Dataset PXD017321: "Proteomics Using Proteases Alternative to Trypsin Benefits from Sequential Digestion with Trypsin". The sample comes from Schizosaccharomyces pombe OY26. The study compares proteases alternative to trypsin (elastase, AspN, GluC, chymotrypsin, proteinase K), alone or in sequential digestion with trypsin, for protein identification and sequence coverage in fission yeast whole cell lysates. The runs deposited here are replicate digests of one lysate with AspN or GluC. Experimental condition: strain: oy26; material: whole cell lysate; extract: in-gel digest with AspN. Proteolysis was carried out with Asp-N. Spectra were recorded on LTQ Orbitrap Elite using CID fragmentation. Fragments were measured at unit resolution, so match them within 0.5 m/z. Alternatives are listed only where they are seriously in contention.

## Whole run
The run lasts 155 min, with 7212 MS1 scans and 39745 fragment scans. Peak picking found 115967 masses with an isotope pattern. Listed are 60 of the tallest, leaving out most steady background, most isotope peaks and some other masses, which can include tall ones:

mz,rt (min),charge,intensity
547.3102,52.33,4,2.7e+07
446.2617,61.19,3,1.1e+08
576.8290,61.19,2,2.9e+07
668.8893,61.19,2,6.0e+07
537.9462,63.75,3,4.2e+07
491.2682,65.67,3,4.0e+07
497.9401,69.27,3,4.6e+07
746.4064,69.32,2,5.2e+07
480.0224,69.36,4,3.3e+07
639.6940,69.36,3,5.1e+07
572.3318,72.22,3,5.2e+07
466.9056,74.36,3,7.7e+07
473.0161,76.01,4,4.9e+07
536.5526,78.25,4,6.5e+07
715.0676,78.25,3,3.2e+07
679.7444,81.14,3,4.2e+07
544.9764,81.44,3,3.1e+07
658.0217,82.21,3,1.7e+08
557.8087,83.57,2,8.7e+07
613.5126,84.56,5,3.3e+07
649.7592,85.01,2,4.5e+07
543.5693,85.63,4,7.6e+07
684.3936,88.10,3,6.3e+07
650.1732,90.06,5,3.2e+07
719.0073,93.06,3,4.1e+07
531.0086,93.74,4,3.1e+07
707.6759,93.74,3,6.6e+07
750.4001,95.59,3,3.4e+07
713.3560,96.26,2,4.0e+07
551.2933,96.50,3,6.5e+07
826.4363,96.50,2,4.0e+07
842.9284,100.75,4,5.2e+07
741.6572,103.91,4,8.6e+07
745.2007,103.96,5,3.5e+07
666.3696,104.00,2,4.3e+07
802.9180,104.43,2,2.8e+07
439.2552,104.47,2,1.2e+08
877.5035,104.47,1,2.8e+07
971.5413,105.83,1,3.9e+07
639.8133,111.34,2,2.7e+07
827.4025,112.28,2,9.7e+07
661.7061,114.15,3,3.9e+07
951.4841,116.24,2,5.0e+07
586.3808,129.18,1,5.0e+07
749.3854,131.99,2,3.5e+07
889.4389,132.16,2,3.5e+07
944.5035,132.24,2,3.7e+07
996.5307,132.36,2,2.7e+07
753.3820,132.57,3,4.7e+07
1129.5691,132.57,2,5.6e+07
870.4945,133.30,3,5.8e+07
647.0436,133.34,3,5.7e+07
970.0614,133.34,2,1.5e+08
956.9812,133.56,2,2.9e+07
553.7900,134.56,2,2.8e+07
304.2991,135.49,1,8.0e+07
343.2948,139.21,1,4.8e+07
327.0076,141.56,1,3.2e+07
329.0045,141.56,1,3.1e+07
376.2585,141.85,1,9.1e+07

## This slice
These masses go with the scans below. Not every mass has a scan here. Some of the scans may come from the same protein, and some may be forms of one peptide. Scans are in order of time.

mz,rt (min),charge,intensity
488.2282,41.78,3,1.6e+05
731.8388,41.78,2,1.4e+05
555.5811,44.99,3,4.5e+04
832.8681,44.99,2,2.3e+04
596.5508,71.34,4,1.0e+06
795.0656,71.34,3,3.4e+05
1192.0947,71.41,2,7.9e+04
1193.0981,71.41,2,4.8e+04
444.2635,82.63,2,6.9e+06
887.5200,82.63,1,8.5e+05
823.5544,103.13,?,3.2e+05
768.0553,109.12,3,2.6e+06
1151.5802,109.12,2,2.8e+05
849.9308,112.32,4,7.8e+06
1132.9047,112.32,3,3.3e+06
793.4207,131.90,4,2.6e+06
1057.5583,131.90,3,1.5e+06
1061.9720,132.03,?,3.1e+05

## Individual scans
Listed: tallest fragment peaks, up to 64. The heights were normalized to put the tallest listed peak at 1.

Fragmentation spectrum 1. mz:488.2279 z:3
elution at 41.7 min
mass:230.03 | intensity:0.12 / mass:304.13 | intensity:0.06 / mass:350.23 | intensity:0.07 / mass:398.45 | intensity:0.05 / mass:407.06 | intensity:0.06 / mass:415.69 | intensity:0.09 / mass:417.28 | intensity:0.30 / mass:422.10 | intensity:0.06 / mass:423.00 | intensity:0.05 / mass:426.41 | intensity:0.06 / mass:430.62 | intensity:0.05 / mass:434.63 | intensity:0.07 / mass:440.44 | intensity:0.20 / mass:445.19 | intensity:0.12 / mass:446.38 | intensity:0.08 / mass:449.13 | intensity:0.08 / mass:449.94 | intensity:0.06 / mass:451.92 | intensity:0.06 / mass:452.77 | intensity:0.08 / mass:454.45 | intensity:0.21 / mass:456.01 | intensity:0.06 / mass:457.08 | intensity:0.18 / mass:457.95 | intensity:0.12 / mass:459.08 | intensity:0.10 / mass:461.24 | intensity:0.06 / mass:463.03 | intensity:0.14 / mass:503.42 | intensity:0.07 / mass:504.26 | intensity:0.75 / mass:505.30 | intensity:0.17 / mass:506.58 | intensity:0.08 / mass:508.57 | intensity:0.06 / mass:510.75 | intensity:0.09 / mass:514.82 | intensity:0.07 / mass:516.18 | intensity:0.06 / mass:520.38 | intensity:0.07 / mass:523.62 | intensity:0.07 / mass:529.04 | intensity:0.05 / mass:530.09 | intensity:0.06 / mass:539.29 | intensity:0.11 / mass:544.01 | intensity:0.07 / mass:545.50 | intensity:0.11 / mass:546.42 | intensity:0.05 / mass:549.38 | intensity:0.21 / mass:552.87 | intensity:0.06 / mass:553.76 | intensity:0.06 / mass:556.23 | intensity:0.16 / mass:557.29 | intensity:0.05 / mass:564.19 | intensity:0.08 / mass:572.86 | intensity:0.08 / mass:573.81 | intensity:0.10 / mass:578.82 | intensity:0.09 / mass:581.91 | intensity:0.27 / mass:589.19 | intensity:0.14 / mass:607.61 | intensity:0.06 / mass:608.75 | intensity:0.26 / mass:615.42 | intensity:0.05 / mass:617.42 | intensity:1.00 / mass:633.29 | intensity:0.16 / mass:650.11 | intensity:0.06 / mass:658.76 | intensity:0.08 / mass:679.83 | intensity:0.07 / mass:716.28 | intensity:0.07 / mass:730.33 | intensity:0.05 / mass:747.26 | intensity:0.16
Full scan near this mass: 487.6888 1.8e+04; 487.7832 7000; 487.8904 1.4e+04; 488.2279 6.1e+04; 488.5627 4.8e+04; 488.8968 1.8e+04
Matched peaks:
304.13  y(2)+ +RE
417.28  y(3)+ +L
504.26  y(4)+ +S
633.29  y(5)+ +E
747.26  y(6)+ +N
454.45  y(7)++ +C(+57.02)
581.91  y(9)++ +RV
617.42  y(10)++ +A
230.03  b(2)+ +DN
457.08  b(4)+ +AR
556.23  b(5)+ +V
716.28  b(6)+ +C(+57.02)
415.69  b(7)++ +N
445.19  y(7)-H2O++
505.30  y(4)+ 13C
557.29  b(5)+ 13C
Proposed sequence: DNARVC(+57.02)NESLRE [confident]

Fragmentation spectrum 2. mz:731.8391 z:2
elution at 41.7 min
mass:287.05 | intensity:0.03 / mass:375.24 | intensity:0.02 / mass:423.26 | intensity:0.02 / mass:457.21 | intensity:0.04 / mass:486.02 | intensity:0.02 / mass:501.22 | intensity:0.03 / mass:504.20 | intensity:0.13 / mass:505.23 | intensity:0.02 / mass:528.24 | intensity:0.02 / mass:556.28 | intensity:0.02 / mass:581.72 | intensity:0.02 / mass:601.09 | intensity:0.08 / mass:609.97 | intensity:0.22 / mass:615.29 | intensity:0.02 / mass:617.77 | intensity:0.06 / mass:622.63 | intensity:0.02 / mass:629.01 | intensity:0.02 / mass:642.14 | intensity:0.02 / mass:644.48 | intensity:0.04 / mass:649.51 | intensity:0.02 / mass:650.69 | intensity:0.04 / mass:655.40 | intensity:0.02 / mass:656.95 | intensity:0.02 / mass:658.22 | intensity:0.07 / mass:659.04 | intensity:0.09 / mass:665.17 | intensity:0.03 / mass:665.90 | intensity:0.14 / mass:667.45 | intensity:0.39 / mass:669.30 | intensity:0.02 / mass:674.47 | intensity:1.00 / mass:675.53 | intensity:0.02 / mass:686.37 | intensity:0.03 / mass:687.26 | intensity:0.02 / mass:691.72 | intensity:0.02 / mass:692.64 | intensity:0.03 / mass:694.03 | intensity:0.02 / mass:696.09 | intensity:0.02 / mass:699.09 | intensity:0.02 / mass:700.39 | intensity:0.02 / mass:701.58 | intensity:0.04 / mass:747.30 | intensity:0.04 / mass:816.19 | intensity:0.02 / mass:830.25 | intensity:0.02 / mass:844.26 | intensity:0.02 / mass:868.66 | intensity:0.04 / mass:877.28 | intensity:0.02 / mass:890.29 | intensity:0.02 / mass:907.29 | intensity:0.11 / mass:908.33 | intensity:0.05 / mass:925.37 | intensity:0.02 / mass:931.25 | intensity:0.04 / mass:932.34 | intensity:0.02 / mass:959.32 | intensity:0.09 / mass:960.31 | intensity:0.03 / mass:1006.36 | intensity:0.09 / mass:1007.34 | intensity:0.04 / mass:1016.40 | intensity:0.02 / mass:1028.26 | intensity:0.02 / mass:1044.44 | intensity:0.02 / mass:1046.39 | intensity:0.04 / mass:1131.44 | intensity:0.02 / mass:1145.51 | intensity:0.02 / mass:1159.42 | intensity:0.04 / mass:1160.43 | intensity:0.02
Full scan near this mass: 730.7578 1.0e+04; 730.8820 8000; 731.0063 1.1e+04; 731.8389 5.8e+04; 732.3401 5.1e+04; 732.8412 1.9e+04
Same neutral mass as scan 1, in a different charge state and at about the same time. The peaks in common include that scan's b(4)+, y(4)+ and y(6)+.
Matched peaks:
504.20  y(4)+
747.30  y(6)+ +NE
907.29  y(7)+ +C(+57.02)
1006.36  y(8)+ +V
674.47  y(11)++ +NAR
457.21  b(4)+
830.25  b(7)+ +VC(+57.02)N
959.32  b(8)+ +E
1046.39  b(9)+ +S
1159.42  b(10)+ +L
287.05  y(2)-NH3+
615.29  y(5)-H2O+
890.29  y(7)-NH3+
1028.26  b(9)-H2O+
505.23  y(4)+ 13C
908.33  y(7)+ 13C
960.31  b(8)+ 13C
1007.34  y(8)+ 13C
1160.43  b(10)+ 13C
Proposed sequence: DNARVC(+57.02)NESLRE [confident]

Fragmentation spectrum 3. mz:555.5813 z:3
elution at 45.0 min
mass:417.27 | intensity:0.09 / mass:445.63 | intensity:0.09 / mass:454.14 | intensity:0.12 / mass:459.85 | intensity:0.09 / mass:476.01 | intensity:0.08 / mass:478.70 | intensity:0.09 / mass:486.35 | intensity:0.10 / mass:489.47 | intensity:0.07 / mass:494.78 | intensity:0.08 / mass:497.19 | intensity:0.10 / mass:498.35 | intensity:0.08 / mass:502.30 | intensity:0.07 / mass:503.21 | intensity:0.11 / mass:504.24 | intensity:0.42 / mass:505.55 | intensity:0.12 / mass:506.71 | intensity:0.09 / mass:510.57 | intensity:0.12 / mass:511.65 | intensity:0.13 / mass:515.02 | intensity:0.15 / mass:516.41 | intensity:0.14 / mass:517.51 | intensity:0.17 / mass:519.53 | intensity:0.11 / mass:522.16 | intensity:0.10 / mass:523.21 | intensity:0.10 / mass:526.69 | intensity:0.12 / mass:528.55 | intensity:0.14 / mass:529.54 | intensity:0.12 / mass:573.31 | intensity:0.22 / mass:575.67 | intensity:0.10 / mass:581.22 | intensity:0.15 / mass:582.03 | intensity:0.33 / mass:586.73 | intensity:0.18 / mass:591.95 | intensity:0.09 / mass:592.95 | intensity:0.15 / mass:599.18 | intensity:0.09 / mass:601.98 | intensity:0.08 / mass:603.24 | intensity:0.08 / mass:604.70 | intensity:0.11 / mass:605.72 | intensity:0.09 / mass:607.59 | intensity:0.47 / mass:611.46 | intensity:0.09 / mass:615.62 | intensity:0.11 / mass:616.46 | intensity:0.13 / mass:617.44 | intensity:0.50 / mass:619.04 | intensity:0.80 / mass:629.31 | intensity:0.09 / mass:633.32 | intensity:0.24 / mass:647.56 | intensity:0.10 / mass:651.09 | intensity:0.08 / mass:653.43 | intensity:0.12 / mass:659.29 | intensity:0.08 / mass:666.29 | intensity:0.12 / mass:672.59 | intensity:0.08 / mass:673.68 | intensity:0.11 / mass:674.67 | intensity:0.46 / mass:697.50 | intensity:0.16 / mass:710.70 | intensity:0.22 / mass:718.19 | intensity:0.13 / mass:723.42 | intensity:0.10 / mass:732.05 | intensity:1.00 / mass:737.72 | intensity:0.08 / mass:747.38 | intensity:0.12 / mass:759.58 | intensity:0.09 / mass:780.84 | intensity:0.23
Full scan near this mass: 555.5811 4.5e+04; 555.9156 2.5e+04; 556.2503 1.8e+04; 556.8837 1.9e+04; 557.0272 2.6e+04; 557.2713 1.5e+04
Against scan 2, the neutral mass is about 202.06 Da heavier. Shared peaks include that scan's y(4)+, y(6)+ and y(11)++. Moved by the same mass: that scan's b(4)+ to 659.29 (b(6)+ here).
Matched peaks:
417.27  y(3)+ +LRE
504.24  y(4)+ +S
633.32  y(5)+ +E
747.38  y(6)+ +N
582.03  y(9)++ +RVC(+57.02)
617.44  y(10)++ +A
674.67  y(11)++ +N
732.05  y(12)++ +D
503.21  b(5)+
659.29  b(6)+ +R
459.85  b(8)++ +VC(+57.02)
759.58  b(13)++
494.78  y(8)-H2O++
Proposed sequence: DSDNARVC(+57.02)NESLRE [confident]

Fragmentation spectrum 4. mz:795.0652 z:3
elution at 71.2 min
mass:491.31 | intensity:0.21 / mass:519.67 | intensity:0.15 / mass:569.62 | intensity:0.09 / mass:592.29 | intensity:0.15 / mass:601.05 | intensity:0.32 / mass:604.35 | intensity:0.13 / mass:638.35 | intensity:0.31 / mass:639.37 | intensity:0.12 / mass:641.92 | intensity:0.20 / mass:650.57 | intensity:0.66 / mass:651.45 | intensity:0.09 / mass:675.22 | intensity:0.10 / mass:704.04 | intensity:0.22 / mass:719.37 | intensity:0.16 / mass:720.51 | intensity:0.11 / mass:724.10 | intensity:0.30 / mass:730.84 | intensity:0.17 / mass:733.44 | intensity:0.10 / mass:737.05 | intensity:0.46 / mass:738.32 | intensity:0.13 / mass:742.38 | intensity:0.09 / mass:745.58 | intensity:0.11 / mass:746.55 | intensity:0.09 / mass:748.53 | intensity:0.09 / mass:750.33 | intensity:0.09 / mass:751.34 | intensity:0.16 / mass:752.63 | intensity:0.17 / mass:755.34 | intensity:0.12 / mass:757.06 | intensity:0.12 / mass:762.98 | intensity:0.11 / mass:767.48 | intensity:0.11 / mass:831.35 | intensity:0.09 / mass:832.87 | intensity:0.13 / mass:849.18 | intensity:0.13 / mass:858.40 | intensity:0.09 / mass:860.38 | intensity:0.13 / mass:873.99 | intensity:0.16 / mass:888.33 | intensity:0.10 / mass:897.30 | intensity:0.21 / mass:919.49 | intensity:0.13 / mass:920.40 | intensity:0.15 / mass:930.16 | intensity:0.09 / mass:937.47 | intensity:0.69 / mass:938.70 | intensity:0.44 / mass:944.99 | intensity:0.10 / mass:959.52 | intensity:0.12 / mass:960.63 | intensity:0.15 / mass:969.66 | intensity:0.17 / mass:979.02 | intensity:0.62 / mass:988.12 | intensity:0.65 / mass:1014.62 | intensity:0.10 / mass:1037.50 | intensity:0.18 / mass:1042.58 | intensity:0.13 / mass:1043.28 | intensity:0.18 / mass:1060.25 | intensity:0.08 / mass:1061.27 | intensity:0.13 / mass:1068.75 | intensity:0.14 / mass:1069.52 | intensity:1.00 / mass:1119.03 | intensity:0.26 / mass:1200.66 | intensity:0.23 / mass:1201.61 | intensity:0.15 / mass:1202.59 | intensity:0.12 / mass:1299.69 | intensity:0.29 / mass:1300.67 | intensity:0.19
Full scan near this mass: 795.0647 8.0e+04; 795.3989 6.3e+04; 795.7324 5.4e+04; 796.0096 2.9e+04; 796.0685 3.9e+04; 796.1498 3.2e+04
Matched peaks:
638.35  y(5)+
724.10  y(12)++
832.87  y(14)++ +AF
897.30  y(15)++ +Q
1042.58  y(17)++ +KY
719.37  b(6)+
937.47  b(8)+ +AF
767.48  b(13)++
1069.52  b(18)++
919.49  b(8)-H2O+
Proposed sequence: DAIKYQAFPNEKKPDEVYVE [confident]

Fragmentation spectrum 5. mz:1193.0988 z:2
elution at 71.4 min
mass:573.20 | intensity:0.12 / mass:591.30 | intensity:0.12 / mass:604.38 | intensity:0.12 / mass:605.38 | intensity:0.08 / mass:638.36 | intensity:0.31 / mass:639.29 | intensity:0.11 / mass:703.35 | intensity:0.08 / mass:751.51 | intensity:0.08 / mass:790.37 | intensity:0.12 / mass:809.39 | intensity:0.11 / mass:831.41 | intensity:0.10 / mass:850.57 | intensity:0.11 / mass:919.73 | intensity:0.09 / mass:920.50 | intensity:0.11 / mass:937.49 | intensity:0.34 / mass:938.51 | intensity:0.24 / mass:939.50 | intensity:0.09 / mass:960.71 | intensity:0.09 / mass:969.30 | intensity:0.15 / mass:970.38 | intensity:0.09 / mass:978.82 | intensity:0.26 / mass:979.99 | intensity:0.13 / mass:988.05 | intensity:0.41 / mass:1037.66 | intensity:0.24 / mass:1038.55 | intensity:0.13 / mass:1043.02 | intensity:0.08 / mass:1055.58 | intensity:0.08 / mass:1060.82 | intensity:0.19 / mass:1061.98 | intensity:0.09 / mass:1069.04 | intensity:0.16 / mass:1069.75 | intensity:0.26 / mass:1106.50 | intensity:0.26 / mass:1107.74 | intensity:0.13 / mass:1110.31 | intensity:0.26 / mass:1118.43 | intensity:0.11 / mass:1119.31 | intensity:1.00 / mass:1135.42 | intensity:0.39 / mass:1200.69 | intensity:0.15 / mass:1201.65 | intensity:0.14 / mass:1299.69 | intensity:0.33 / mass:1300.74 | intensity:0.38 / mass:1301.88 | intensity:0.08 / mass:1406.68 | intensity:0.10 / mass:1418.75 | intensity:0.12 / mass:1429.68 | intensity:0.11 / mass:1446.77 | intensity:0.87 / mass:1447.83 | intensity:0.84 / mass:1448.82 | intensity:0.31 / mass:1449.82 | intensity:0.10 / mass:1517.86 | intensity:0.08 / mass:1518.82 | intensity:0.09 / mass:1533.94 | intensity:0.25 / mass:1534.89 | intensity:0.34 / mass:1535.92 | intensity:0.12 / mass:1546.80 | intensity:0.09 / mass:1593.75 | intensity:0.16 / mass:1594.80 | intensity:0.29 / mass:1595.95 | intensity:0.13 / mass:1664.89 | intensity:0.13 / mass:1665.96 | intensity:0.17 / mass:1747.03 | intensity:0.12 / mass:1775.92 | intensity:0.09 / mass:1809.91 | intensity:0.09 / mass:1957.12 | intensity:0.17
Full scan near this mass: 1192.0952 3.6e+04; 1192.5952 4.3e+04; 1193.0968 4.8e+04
Matched peaks:
638.36  y(5)+
850.57  y(7)+ +PD
1106.50  y(9)+ +KK
1447.83  y(12)+ +PN(+0.98)E
1594.80  y(13)+ +F
1665.96  y(14)+ +A
1043.02  y(17)++ +KYQ
1135.42  y(19)++ +AI
591.30  b(5)+
790.37  b(7)+ +QA
937.49  b(8)+ +F
1406.68  b(12)+
1534.89  b(13)+ +K
1747.03  b(15)+ +PD
988.05  b(17)++ +EV
1069.75  b(18)++ +Y
1119.31  b(19)++ +V
1429.68  y(12)-H2O+
1775.92  y(15)-H2O+
573.20  b(5)-H2O+
919.73  b(8)-H2O+
920.50  b(8)-NH3+
1517.86  b(13)-NH3+
1957.12  y(16)+ or b(17)-H2O+
639.29  y(5)+ 13C
938.51  b(8)+ 13C
1448.82  y(12)+ 13C
1518.82  b(13)-NH3+ 13C
1535.92  b(13)+ 13C
1595.95  y(13)+ 13C
Proposed sequence: DAIKYQAFPN(+0.98)EKKPDEVYVE at M+1 [likely] or DAIKYQAFPNEKKPDEVYVE at M+2 [unlikely]

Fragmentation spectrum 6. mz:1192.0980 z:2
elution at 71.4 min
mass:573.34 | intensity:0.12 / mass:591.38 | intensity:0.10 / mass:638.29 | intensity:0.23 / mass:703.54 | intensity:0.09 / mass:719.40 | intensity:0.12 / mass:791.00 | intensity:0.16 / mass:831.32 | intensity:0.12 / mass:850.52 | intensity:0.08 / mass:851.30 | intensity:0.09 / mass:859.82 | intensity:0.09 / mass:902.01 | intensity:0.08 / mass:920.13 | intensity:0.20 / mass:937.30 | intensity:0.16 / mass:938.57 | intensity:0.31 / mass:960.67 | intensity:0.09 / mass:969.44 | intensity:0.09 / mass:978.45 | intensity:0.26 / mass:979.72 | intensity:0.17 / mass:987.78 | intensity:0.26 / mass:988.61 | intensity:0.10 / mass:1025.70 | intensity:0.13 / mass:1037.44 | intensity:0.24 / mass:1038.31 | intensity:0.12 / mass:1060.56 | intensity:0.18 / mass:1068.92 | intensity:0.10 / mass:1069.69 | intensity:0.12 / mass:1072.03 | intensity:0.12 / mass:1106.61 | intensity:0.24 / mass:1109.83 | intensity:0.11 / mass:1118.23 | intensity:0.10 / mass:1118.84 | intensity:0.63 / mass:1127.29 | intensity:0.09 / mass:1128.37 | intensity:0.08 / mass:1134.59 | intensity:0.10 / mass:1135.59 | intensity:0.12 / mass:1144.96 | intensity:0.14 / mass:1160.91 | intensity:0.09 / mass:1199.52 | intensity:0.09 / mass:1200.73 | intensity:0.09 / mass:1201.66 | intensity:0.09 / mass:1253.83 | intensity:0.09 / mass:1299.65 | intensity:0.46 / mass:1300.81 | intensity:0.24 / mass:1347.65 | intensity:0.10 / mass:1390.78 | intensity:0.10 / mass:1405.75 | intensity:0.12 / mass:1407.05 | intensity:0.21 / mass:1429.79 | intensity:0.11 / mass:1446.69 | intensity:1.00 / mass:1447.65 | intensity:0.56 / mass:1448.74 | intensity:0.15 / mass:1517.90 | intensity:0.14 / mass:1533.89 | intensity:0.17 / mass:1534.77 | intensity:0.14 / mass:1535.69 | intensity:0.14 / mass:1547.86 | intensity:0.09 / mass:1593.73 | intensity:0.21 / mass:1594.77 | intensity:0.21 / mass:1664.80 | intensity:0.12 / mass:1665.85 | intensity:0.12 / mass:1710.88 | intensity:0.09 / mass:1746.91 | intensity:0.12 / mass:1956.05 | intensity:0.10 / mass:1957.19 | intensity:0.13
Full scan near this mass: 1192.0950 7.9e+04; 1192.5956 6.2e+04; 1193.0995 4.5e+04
Matched peaks:
638.29  y(5)+
978.45  y(8)+ +KPD
1106.61  y(9)+ +K
1446.69  y(12)+ +PNE
1593.73  y(13)+ +F
1664.80  y(14)+ +A
1134.59  y(19)++
591.38  b(5)+
719.40  b(6)+ +Q
1405.75  b(12)+
703.54  b(12)++
1533.89  b(13)+ +K
1118.84  b(19)++
573.34  b(5)-H2O+
1956.05  y(16)+ or b(17)-H2O+
1447.65  y(12)+ 13C
1534.77  b(13)+ 13C
1594.77  y(13)+ 13C
1665.85  y(14)+ 13C
Proposed sequence: DAIKYQAFPNEKKPDEVYVE [confident]

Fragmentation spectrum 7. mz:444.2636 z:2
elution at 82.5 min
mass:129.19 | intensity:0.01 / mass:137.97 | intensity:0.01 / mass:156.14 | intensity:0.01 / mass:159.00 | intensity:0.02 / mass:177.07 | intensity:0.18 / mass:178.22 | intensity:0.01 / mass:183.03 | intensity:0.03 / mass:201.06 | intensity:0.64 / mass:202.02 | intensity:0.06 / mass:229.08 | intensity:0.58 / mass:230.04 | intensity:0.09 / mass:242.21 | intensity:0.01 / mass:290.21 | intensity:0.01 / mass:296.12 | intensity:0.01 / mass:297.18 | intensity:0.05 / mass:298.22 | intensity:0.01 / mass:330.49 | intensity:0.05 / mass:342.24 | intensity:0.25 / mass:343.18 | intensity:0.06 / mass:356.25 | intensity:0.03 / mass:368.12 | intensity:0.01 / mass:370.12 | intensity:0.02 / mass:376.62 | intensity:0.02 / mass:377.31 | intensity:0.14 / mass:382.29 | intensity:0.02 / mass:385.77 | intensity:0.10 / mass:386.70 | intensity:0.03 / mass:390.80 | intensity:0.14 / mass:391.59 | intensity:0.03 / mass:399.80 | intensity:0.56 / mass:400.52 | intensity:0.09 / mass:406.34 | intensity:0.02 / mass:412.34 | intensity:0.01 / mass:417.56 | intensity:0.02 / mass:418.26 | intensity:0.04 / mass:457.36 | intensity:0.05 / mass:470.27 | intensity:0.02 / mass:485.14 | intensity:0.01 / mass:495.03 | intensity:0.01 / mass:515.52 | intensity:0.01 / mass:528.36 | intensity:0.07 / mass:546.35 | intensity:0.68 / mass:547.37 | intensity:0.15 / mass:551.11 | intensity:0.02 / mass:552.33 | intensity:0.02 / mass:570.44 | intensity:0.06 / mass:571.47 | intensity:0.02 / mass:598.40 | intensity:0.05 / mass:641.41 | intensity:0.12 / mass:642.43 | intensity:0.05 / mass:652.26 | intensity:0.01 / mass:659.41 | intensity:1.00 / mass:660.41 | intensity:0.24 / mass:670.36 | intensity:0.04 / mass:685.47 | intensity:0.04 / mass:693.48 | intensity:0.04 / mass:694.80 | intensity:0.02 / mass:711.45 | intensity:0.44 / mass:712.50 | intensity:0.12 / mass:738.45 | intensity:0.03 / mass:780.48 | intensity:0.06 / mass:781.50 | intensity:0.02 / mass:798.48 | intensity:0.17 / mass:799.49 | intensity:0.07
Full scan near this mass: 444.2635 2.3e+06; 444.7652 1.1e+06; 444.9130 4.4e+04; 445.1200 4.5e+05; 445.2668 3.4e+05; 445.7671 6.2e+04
Matched peaks:
177.07  y(2)+ +SA
290.21  y(3)+ +L
418.26  y(4)+ +Q
546.35  y(5)+ +K
659.41  y(6)+ +L
229.08  b(2)+ +DL
342.24  b(3)+ +L
470.27  b(4)+ +K
598.40  b(5)+ +Q
711.45  b(6)+ +L
798.48  b(7)+ +S
399.80  b(7)++
159.00  y(2)-H2O+
528.36  y(5)-H2O+
641.41  y(6)-H2O+
693.48  b(6)-H2O+
780.48  b(7)-H2O+
201.06  a(2)+
547.37  y(5)+ 13C
660.41  y(6)+ 13C
712.50  b(6)+ 13C
799.49  b(7)+ 13C
Proposed sequence: DLLKQLSA [confident]

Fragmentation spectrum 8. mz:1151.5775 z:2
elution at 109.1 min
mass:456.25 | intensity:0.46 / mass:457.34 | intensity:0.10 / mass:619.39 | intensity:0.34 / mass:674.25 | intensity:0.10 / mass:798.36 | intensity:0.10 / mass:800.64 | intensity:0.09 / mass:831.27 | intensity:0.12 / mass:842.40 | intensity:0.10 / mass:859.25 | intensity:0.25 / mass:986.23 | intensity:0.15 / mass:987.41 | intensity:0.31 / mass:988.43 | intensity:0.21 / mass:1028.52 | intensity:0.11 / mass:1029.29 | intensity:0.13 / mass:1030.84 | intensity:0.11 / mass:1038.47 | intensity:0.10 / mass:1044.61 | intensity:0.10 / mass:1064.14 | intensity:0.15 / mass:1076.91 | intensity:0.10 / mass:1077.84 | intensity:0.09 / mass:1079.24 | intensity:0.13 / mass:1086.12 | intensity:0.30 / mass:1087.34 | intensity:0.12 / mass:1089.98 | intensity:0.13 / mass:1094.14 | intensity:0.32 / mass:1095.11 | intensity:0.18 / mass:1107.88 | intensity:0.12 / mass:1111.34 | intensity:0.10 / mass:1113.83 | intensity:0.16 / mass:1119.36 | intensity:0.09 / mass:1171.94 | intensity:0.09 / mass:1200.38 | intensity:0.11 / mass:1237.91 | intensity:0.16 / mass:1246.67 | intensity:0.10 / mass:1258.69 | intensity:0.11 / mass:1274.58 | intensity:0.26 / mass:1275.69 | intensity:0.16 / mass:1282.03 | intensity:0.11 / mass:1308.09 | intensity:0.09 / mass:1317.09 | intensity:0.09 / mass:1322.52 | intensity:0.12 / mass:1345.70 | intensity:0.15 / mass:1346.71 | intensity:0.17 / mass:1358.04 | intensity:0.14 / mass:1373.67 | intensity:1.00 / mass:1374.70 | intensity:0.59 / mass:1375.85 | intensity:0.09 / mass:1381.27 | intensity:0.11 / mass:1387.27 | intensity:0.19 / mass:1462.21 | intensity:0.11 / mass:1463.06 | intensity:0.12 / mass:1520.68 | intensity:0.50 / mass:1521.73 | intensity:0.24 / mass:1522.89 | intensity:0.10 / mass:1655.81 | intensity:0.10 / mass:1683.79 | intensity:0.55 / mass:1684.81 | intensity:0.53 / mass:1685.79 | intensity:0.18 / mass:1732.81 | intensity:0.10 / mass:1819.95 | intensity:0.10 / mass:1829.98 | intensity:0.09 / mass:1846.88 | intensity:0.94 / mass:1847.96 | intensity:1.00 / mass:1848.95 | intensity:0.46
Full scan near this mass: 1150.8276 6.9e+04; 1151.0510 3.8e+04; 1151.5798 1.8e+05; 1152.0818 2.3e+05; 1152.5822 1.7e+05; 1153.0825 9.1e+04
Matched peaks:
456.25  y(4)+
619.39  y(5)+ +Y
1028.52  y(8)+ +VFY
986.23  y(16)++
1094.14  y(18)++ +SE
674.25  b(5)+
859.25  b(7)+ +GQ
987.41  b(8)+ +K
1274.58  b(11)+ +SSL
1373.67  b(12)+ +V
1520.68  b(13)+ +F
1683.79  b(14)+ +Y
1846.88  b(15)+ +Y
1086.12  b(18)++ +PNL
831.27  a(7)+
1345.70  a(12)+
1655.81  a(14)+
842.40  b(7)-NH3+ or b(14)++
457.34  y(4)+ 13C
988.43  b(8)+ 13C
1275.69  b(11)+ 13C
1374.70  b(12)+ 13C
1521.73  b(13)+ 13C
1684.81  b(14)+ 13C
1847.96  b(15)+ 13C
Proposed sequence: DSEWRGQKSSLVFYYPNLL [confident]

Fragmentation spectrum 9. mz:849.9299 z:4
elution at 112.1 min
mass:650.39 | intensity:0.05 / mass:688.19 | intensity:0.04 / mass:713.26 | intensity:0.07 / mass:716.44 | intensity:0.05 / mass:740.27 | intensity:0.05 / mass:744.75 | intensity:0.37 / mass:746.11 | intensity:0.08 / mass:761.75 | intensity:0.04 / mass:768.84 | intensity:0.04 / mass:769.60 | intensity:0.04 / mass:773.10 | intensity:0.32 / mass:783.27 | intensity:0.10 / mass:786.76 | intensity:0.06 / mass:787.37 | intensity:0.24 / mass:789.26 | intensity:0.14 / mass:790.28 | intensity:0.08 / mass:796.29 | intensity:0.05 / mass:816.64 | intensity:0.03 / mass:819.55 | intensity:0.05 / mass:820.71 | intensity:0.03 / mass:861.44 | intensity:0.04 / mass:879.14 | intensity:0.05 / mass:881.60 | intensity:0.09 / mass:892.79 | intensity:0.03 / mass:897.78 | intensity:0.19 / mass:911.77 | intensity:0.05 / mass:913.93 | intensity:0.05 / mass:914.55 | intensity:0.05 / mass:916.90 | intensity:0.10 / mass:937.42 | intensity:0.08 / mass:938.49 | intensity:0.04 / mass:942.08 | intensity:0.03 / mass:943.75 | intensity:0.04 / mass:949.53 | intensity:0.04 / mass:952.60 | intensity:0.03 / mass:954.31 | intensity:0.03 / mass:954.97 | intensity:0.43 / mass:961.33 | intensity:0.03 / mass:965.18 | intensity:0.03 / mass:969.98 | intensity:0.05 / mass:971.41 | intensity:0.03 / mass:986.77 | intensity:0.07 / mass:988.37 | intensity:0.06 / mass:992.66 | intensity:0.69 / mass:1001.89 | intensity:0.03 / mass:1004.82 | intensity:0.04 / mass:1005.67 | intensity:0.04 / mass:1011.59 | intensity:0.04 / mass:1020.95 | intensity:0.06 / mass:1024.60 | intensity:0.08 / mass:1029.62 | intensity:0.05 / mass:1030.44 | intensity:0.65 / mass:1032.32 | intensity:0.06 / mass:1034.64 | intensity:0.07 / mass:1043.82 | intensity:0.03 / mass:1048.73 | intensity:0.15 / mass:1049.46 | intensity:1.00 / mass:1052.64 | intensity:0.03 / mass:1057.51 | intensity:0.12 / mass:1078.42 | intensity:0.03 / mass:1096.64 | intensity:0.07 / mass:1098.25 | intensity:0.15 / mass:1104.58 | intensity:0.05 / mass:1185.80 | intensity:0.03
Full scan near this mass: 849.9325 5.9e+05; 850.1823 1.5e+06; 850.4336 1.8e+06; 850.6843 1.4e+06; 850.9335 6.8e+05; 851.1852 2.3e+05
Matched peaks:
650.39  y(6)+
937.42  b(8)+
789.26  b(20)+++
897.78  b(23)+++ +DPL
1098.25  b(29)+++
938.49  b(8)+ 13C
Proposed sequence: DAIKYQAFPNEKKPDEVYVEDPLGNLIGFS [probable]

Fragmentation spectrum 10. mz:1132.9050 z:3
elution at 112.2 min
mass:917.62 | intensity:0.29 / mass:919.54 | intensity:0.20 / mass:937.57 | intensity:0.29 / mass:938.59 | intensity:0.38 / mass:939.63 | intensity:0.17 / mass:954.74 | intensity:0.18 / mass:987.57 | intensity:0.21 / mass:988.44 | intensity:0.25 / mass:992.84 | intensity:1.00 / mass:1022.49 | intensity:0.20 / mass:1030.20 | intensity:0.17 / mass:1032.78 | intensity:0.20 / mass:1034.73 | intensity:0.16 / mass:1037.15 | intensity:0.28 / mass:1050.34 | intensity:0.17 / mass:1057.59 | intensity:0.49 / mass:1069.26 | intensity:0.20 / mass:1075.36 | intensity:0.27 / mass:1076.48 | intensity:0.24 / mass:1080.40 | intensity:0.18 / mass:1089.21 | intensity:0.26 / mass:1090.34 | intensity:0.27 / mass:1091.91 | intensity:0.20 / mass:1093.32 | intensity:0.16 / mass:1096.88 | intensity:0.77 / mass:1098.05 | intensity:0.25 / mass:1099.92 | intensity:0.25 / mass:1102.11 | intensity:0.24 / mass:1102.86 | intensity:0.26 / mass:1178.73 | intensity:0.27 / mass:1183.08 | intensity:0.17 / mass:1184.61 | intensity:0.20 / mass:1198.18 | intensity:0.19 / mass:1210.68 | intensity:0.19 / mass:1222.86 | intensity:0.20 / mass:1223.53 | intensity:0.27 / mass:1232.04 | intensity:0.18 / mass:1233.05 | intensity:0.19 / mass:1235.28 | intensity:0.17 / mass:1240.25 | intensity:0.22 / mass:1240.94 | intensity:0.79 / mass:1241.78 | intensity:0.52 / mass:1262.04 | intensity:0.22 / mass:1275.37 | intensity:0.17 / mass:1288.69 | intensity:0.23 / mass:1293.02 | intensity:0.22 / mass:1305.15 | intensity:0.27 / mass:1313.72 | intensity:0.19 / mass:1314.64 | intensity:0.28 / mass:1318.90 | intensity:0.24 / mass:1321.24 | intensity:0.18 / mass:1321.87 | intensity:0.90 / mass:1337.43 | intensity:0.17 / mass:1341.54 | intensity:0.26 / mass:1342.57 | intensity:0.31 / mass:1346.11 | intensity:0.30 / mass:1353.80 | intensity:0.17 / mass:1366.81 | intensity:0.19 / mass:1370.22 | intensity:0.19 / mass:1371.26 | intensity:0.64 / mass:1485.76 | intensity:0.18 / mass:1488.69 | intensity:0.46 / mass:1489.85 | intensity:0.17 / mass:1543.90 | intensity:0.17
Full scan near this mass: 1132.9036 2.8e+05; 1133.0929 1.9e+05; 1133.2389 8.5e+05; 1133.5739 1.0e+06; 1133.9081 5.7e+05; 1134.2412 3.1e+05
Matched peaks:
917.62  y(9)+
937.57  b(8)+
1069.26  b(18)++
1183.08  b(20)++ +VE
1240.94  b(21)++ +D
1346.11  b(23)++ +PL
987.57  b(17)++ or y(18)-H2O++
Proposed sequence: DAIKYQAFPNEKKPDEVYVEDPLGNLIGFS [probable]

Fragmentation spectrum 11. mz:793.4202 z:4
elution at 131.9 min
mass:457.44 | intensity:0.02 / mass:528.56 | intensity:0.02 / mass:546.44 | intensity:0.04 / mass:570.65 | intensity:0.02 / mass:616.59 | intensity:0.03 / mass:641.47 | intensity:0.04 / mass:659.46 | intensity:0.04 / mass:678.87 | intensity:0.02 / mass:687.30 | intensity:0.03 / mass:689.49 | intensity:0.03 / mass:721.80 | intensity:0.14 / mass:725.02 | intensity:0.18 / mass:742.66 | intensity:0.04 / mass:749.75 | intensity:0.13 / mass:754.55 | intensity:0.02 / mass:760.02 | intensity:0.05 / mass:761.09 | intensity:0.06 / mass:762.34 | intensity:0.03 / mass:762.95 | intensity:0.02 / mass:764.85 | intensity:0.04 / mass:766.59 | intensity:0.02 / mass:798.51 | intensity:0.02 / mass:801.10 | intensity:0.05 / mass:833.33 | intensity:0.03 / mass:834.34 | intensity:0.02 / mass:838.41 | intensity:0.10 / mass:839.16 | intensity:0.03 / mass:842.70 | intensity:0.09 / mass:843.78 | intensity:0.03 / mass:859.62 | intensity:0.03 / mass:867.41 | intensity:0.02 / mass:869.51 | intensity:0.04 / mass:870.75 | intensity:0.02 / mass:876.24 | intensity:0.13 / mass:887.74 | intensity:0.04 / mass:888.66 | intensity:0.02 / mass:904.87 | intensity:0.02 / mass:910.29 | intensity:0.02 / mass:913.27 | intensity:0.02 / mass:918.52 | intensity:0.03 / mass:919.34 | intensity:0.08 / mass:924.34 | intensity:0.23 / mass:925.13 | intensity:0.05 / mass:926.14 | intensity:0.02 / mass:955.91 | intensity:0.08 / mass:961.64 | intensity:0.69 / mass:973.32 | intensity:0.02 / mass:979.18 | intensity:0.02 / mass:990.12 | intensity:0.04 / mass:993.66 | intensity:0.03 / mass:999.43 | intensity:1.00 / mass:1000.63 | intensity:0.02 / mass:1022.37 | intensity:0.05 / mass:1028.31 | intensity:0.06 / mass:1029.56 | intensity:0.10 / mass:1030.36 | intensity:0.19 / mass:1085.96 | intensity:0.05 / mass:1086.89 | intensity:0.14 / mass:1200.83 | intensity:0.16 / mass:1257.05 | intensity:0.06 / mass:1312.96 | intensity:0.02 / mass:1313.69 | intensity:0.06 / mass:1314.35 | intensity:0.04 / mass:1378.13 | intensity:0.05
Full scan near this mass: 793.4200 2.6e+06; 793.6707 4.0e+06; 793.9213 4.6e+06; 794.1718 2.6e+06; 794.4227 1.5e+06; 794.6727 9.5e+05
Matched peaks:
546.44  y(5)+
659.46  y(6)+ +L
761.09  b(13)++
842.70  b(14)++ +Y
924.34  b(15)++ +Y
1029.56  b(17)++ +PN
1085.96  b(18)++ +L
838.41  b(21)+++ +LDL
876.24  b(22)+++ +L
961.64  b(24)+++ +KQ
641.47  y(6)-H2O+
869.51  y(8)-H2O+
Proposed sequence: DSEWRGQKSSLVFYYPNLLDLLKQLSA [confident]

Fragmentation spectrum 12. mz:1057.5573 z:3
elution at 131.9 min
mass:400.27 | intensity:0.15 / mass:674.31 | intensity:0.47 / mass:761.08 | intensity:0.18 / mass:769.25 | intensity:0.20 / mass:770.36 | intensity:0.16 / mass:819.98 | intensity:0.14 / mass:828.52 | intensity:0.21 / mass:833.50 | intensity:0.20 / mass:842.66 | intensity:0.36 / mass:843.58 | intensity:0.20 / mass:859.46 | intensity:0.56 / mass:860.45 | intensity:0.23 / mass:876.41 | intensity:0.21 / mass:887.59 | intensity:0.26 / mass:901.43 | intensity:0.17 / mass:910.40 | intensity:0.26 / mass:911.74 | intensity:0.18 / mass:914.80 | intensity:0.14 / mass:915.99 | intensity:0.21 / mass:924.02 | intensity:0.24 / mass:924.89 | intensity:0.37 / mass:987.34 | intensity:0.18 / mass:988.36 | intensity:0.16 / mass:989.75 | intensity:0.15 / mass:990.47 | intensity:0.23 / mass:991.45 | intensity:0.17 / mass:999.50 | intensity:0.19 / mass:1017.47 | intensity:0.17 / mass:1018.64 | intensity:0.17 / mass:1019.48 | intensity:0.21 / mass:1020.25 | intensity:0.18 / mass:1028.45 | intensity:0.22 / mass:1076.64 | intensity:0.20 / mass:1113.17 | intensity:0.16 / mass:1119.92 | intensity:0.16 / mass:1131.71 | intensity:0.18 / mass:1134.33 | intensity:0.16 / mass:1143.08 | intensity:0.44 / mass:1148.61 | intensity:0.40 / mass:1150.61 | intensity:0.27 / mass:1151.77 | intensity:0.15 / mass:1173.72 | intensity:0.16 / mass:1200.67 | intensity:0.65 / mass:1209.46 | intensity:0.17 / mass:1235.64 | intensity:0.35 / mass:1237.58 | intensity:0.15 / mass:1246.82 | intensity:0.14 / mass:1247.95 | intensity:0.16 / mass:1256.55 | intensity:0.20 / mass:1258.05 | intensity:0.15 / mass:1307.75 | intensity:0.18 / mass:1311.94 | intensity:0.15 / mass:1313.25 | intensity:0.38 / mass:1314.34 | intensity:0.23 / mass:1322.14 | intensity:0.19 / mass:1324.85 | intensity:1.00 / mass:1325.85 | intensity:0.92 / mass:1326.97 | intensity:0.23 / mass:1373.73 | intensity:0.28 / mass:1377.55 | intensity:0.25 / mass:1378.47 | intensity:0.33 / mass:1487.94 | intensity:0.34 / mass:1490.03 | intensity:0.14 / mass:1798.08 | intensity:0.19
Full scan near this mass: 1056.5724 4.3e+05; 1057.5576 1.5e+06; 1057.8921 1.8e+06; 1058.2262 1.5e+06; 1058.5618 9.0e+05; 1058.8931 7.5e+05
The same neutral mass as scan 11, at another charge and at about the same time. The peaks in common include scan 11's b(13)++, b(14)++ and b(15)++.
Matched peaks:
887.59  y(8)+
1324.85  y(12)+
1487.94  y(13)+ +Y
1798.08  y(15)+ +FY
990.47  y(25)+++
1019.48  y(26)+++ +S
674.31  b(5)+
859.46  b(7)+ +GQ
1373.73  b(12)+
761.08  b(13)++ +F
842.66  b(14)++ +Y
924.02  b(15)++ +Y
1313.25  b(22)++
1377.55  b(23)++ +K
400.27  y(4)-H2O+
1307.75  y(12)-NH3+
833.50  b(14)-H2O++ or y(22)+++
1256.55  b(21)++ or b(11)-H2O+
860.45  b(7)+ 13C
1325.85  y(12)+ 13C
Proposed sequence: DSEWRGQKSSLVFYYPNLLDLLKQLSA [probable]

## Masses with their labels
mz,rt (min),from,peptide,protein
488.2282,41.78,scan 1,DNARVC(+57.02)NESLRE,pfk1
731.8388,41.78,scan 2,DNARVC(+57.02)NESLRE,pfk1
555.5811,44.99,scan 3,DSDNARVC(+57.02)NESLRE,pfk1
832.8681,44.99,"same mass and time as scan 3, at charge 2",DSDNARVC(+57.02)NESLRE,pfk1
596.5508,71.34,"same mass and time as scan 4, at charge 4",DAIKYQAFPNEKKPDEVYVE,pfk1
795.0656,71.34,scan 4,DAIKYQAFPNEKKPDEVYVE,pfk1
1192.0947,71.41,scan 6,DAIKYQAFPNEKKPDEVYVE,pfk1
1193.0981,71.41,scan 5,DAIKYQAFPN(+0.98)EKKPDEVYVE at M+1 (uncertain),pfk1
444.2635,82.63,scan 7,DLLKQLSA,pfk1
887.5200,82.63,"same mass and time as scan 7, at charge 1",DLLKQLSA,pfk1
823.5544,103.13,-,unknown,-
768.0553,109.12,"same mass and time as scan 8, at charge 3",DSEWRGQKSSLVFYYPNLL,pfk1
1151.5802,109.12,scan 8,DSEWRGQKSSLVFYYPNLL,pfk1
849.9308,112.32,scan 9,DAIKYQAFPNEKKPDEVYVEDPLGNLIGFS,pfk1
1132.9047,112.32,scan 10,DAIKYQAFPNEKKPDEVYVEDPLGNLIGFS,pfk1
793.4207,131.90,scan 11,DSEWRGQKSSLVFYYPNLLDLLKQLSA,pfk1
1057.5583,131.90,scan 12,DSEWRGQKSSLVFYYPNLLDLLKQLSA,pfk1
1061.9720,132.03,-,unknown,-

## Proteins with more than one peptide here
- Scans 1, 2, 3, 4, 5, 6, 7, 8, 9, 10, 11 and 12: 7 peptides of ATP-dependent 6-phosphofructokinase (pfk1, O42938). These scans cover residues 44-57 and 90-146 of its 942 residues.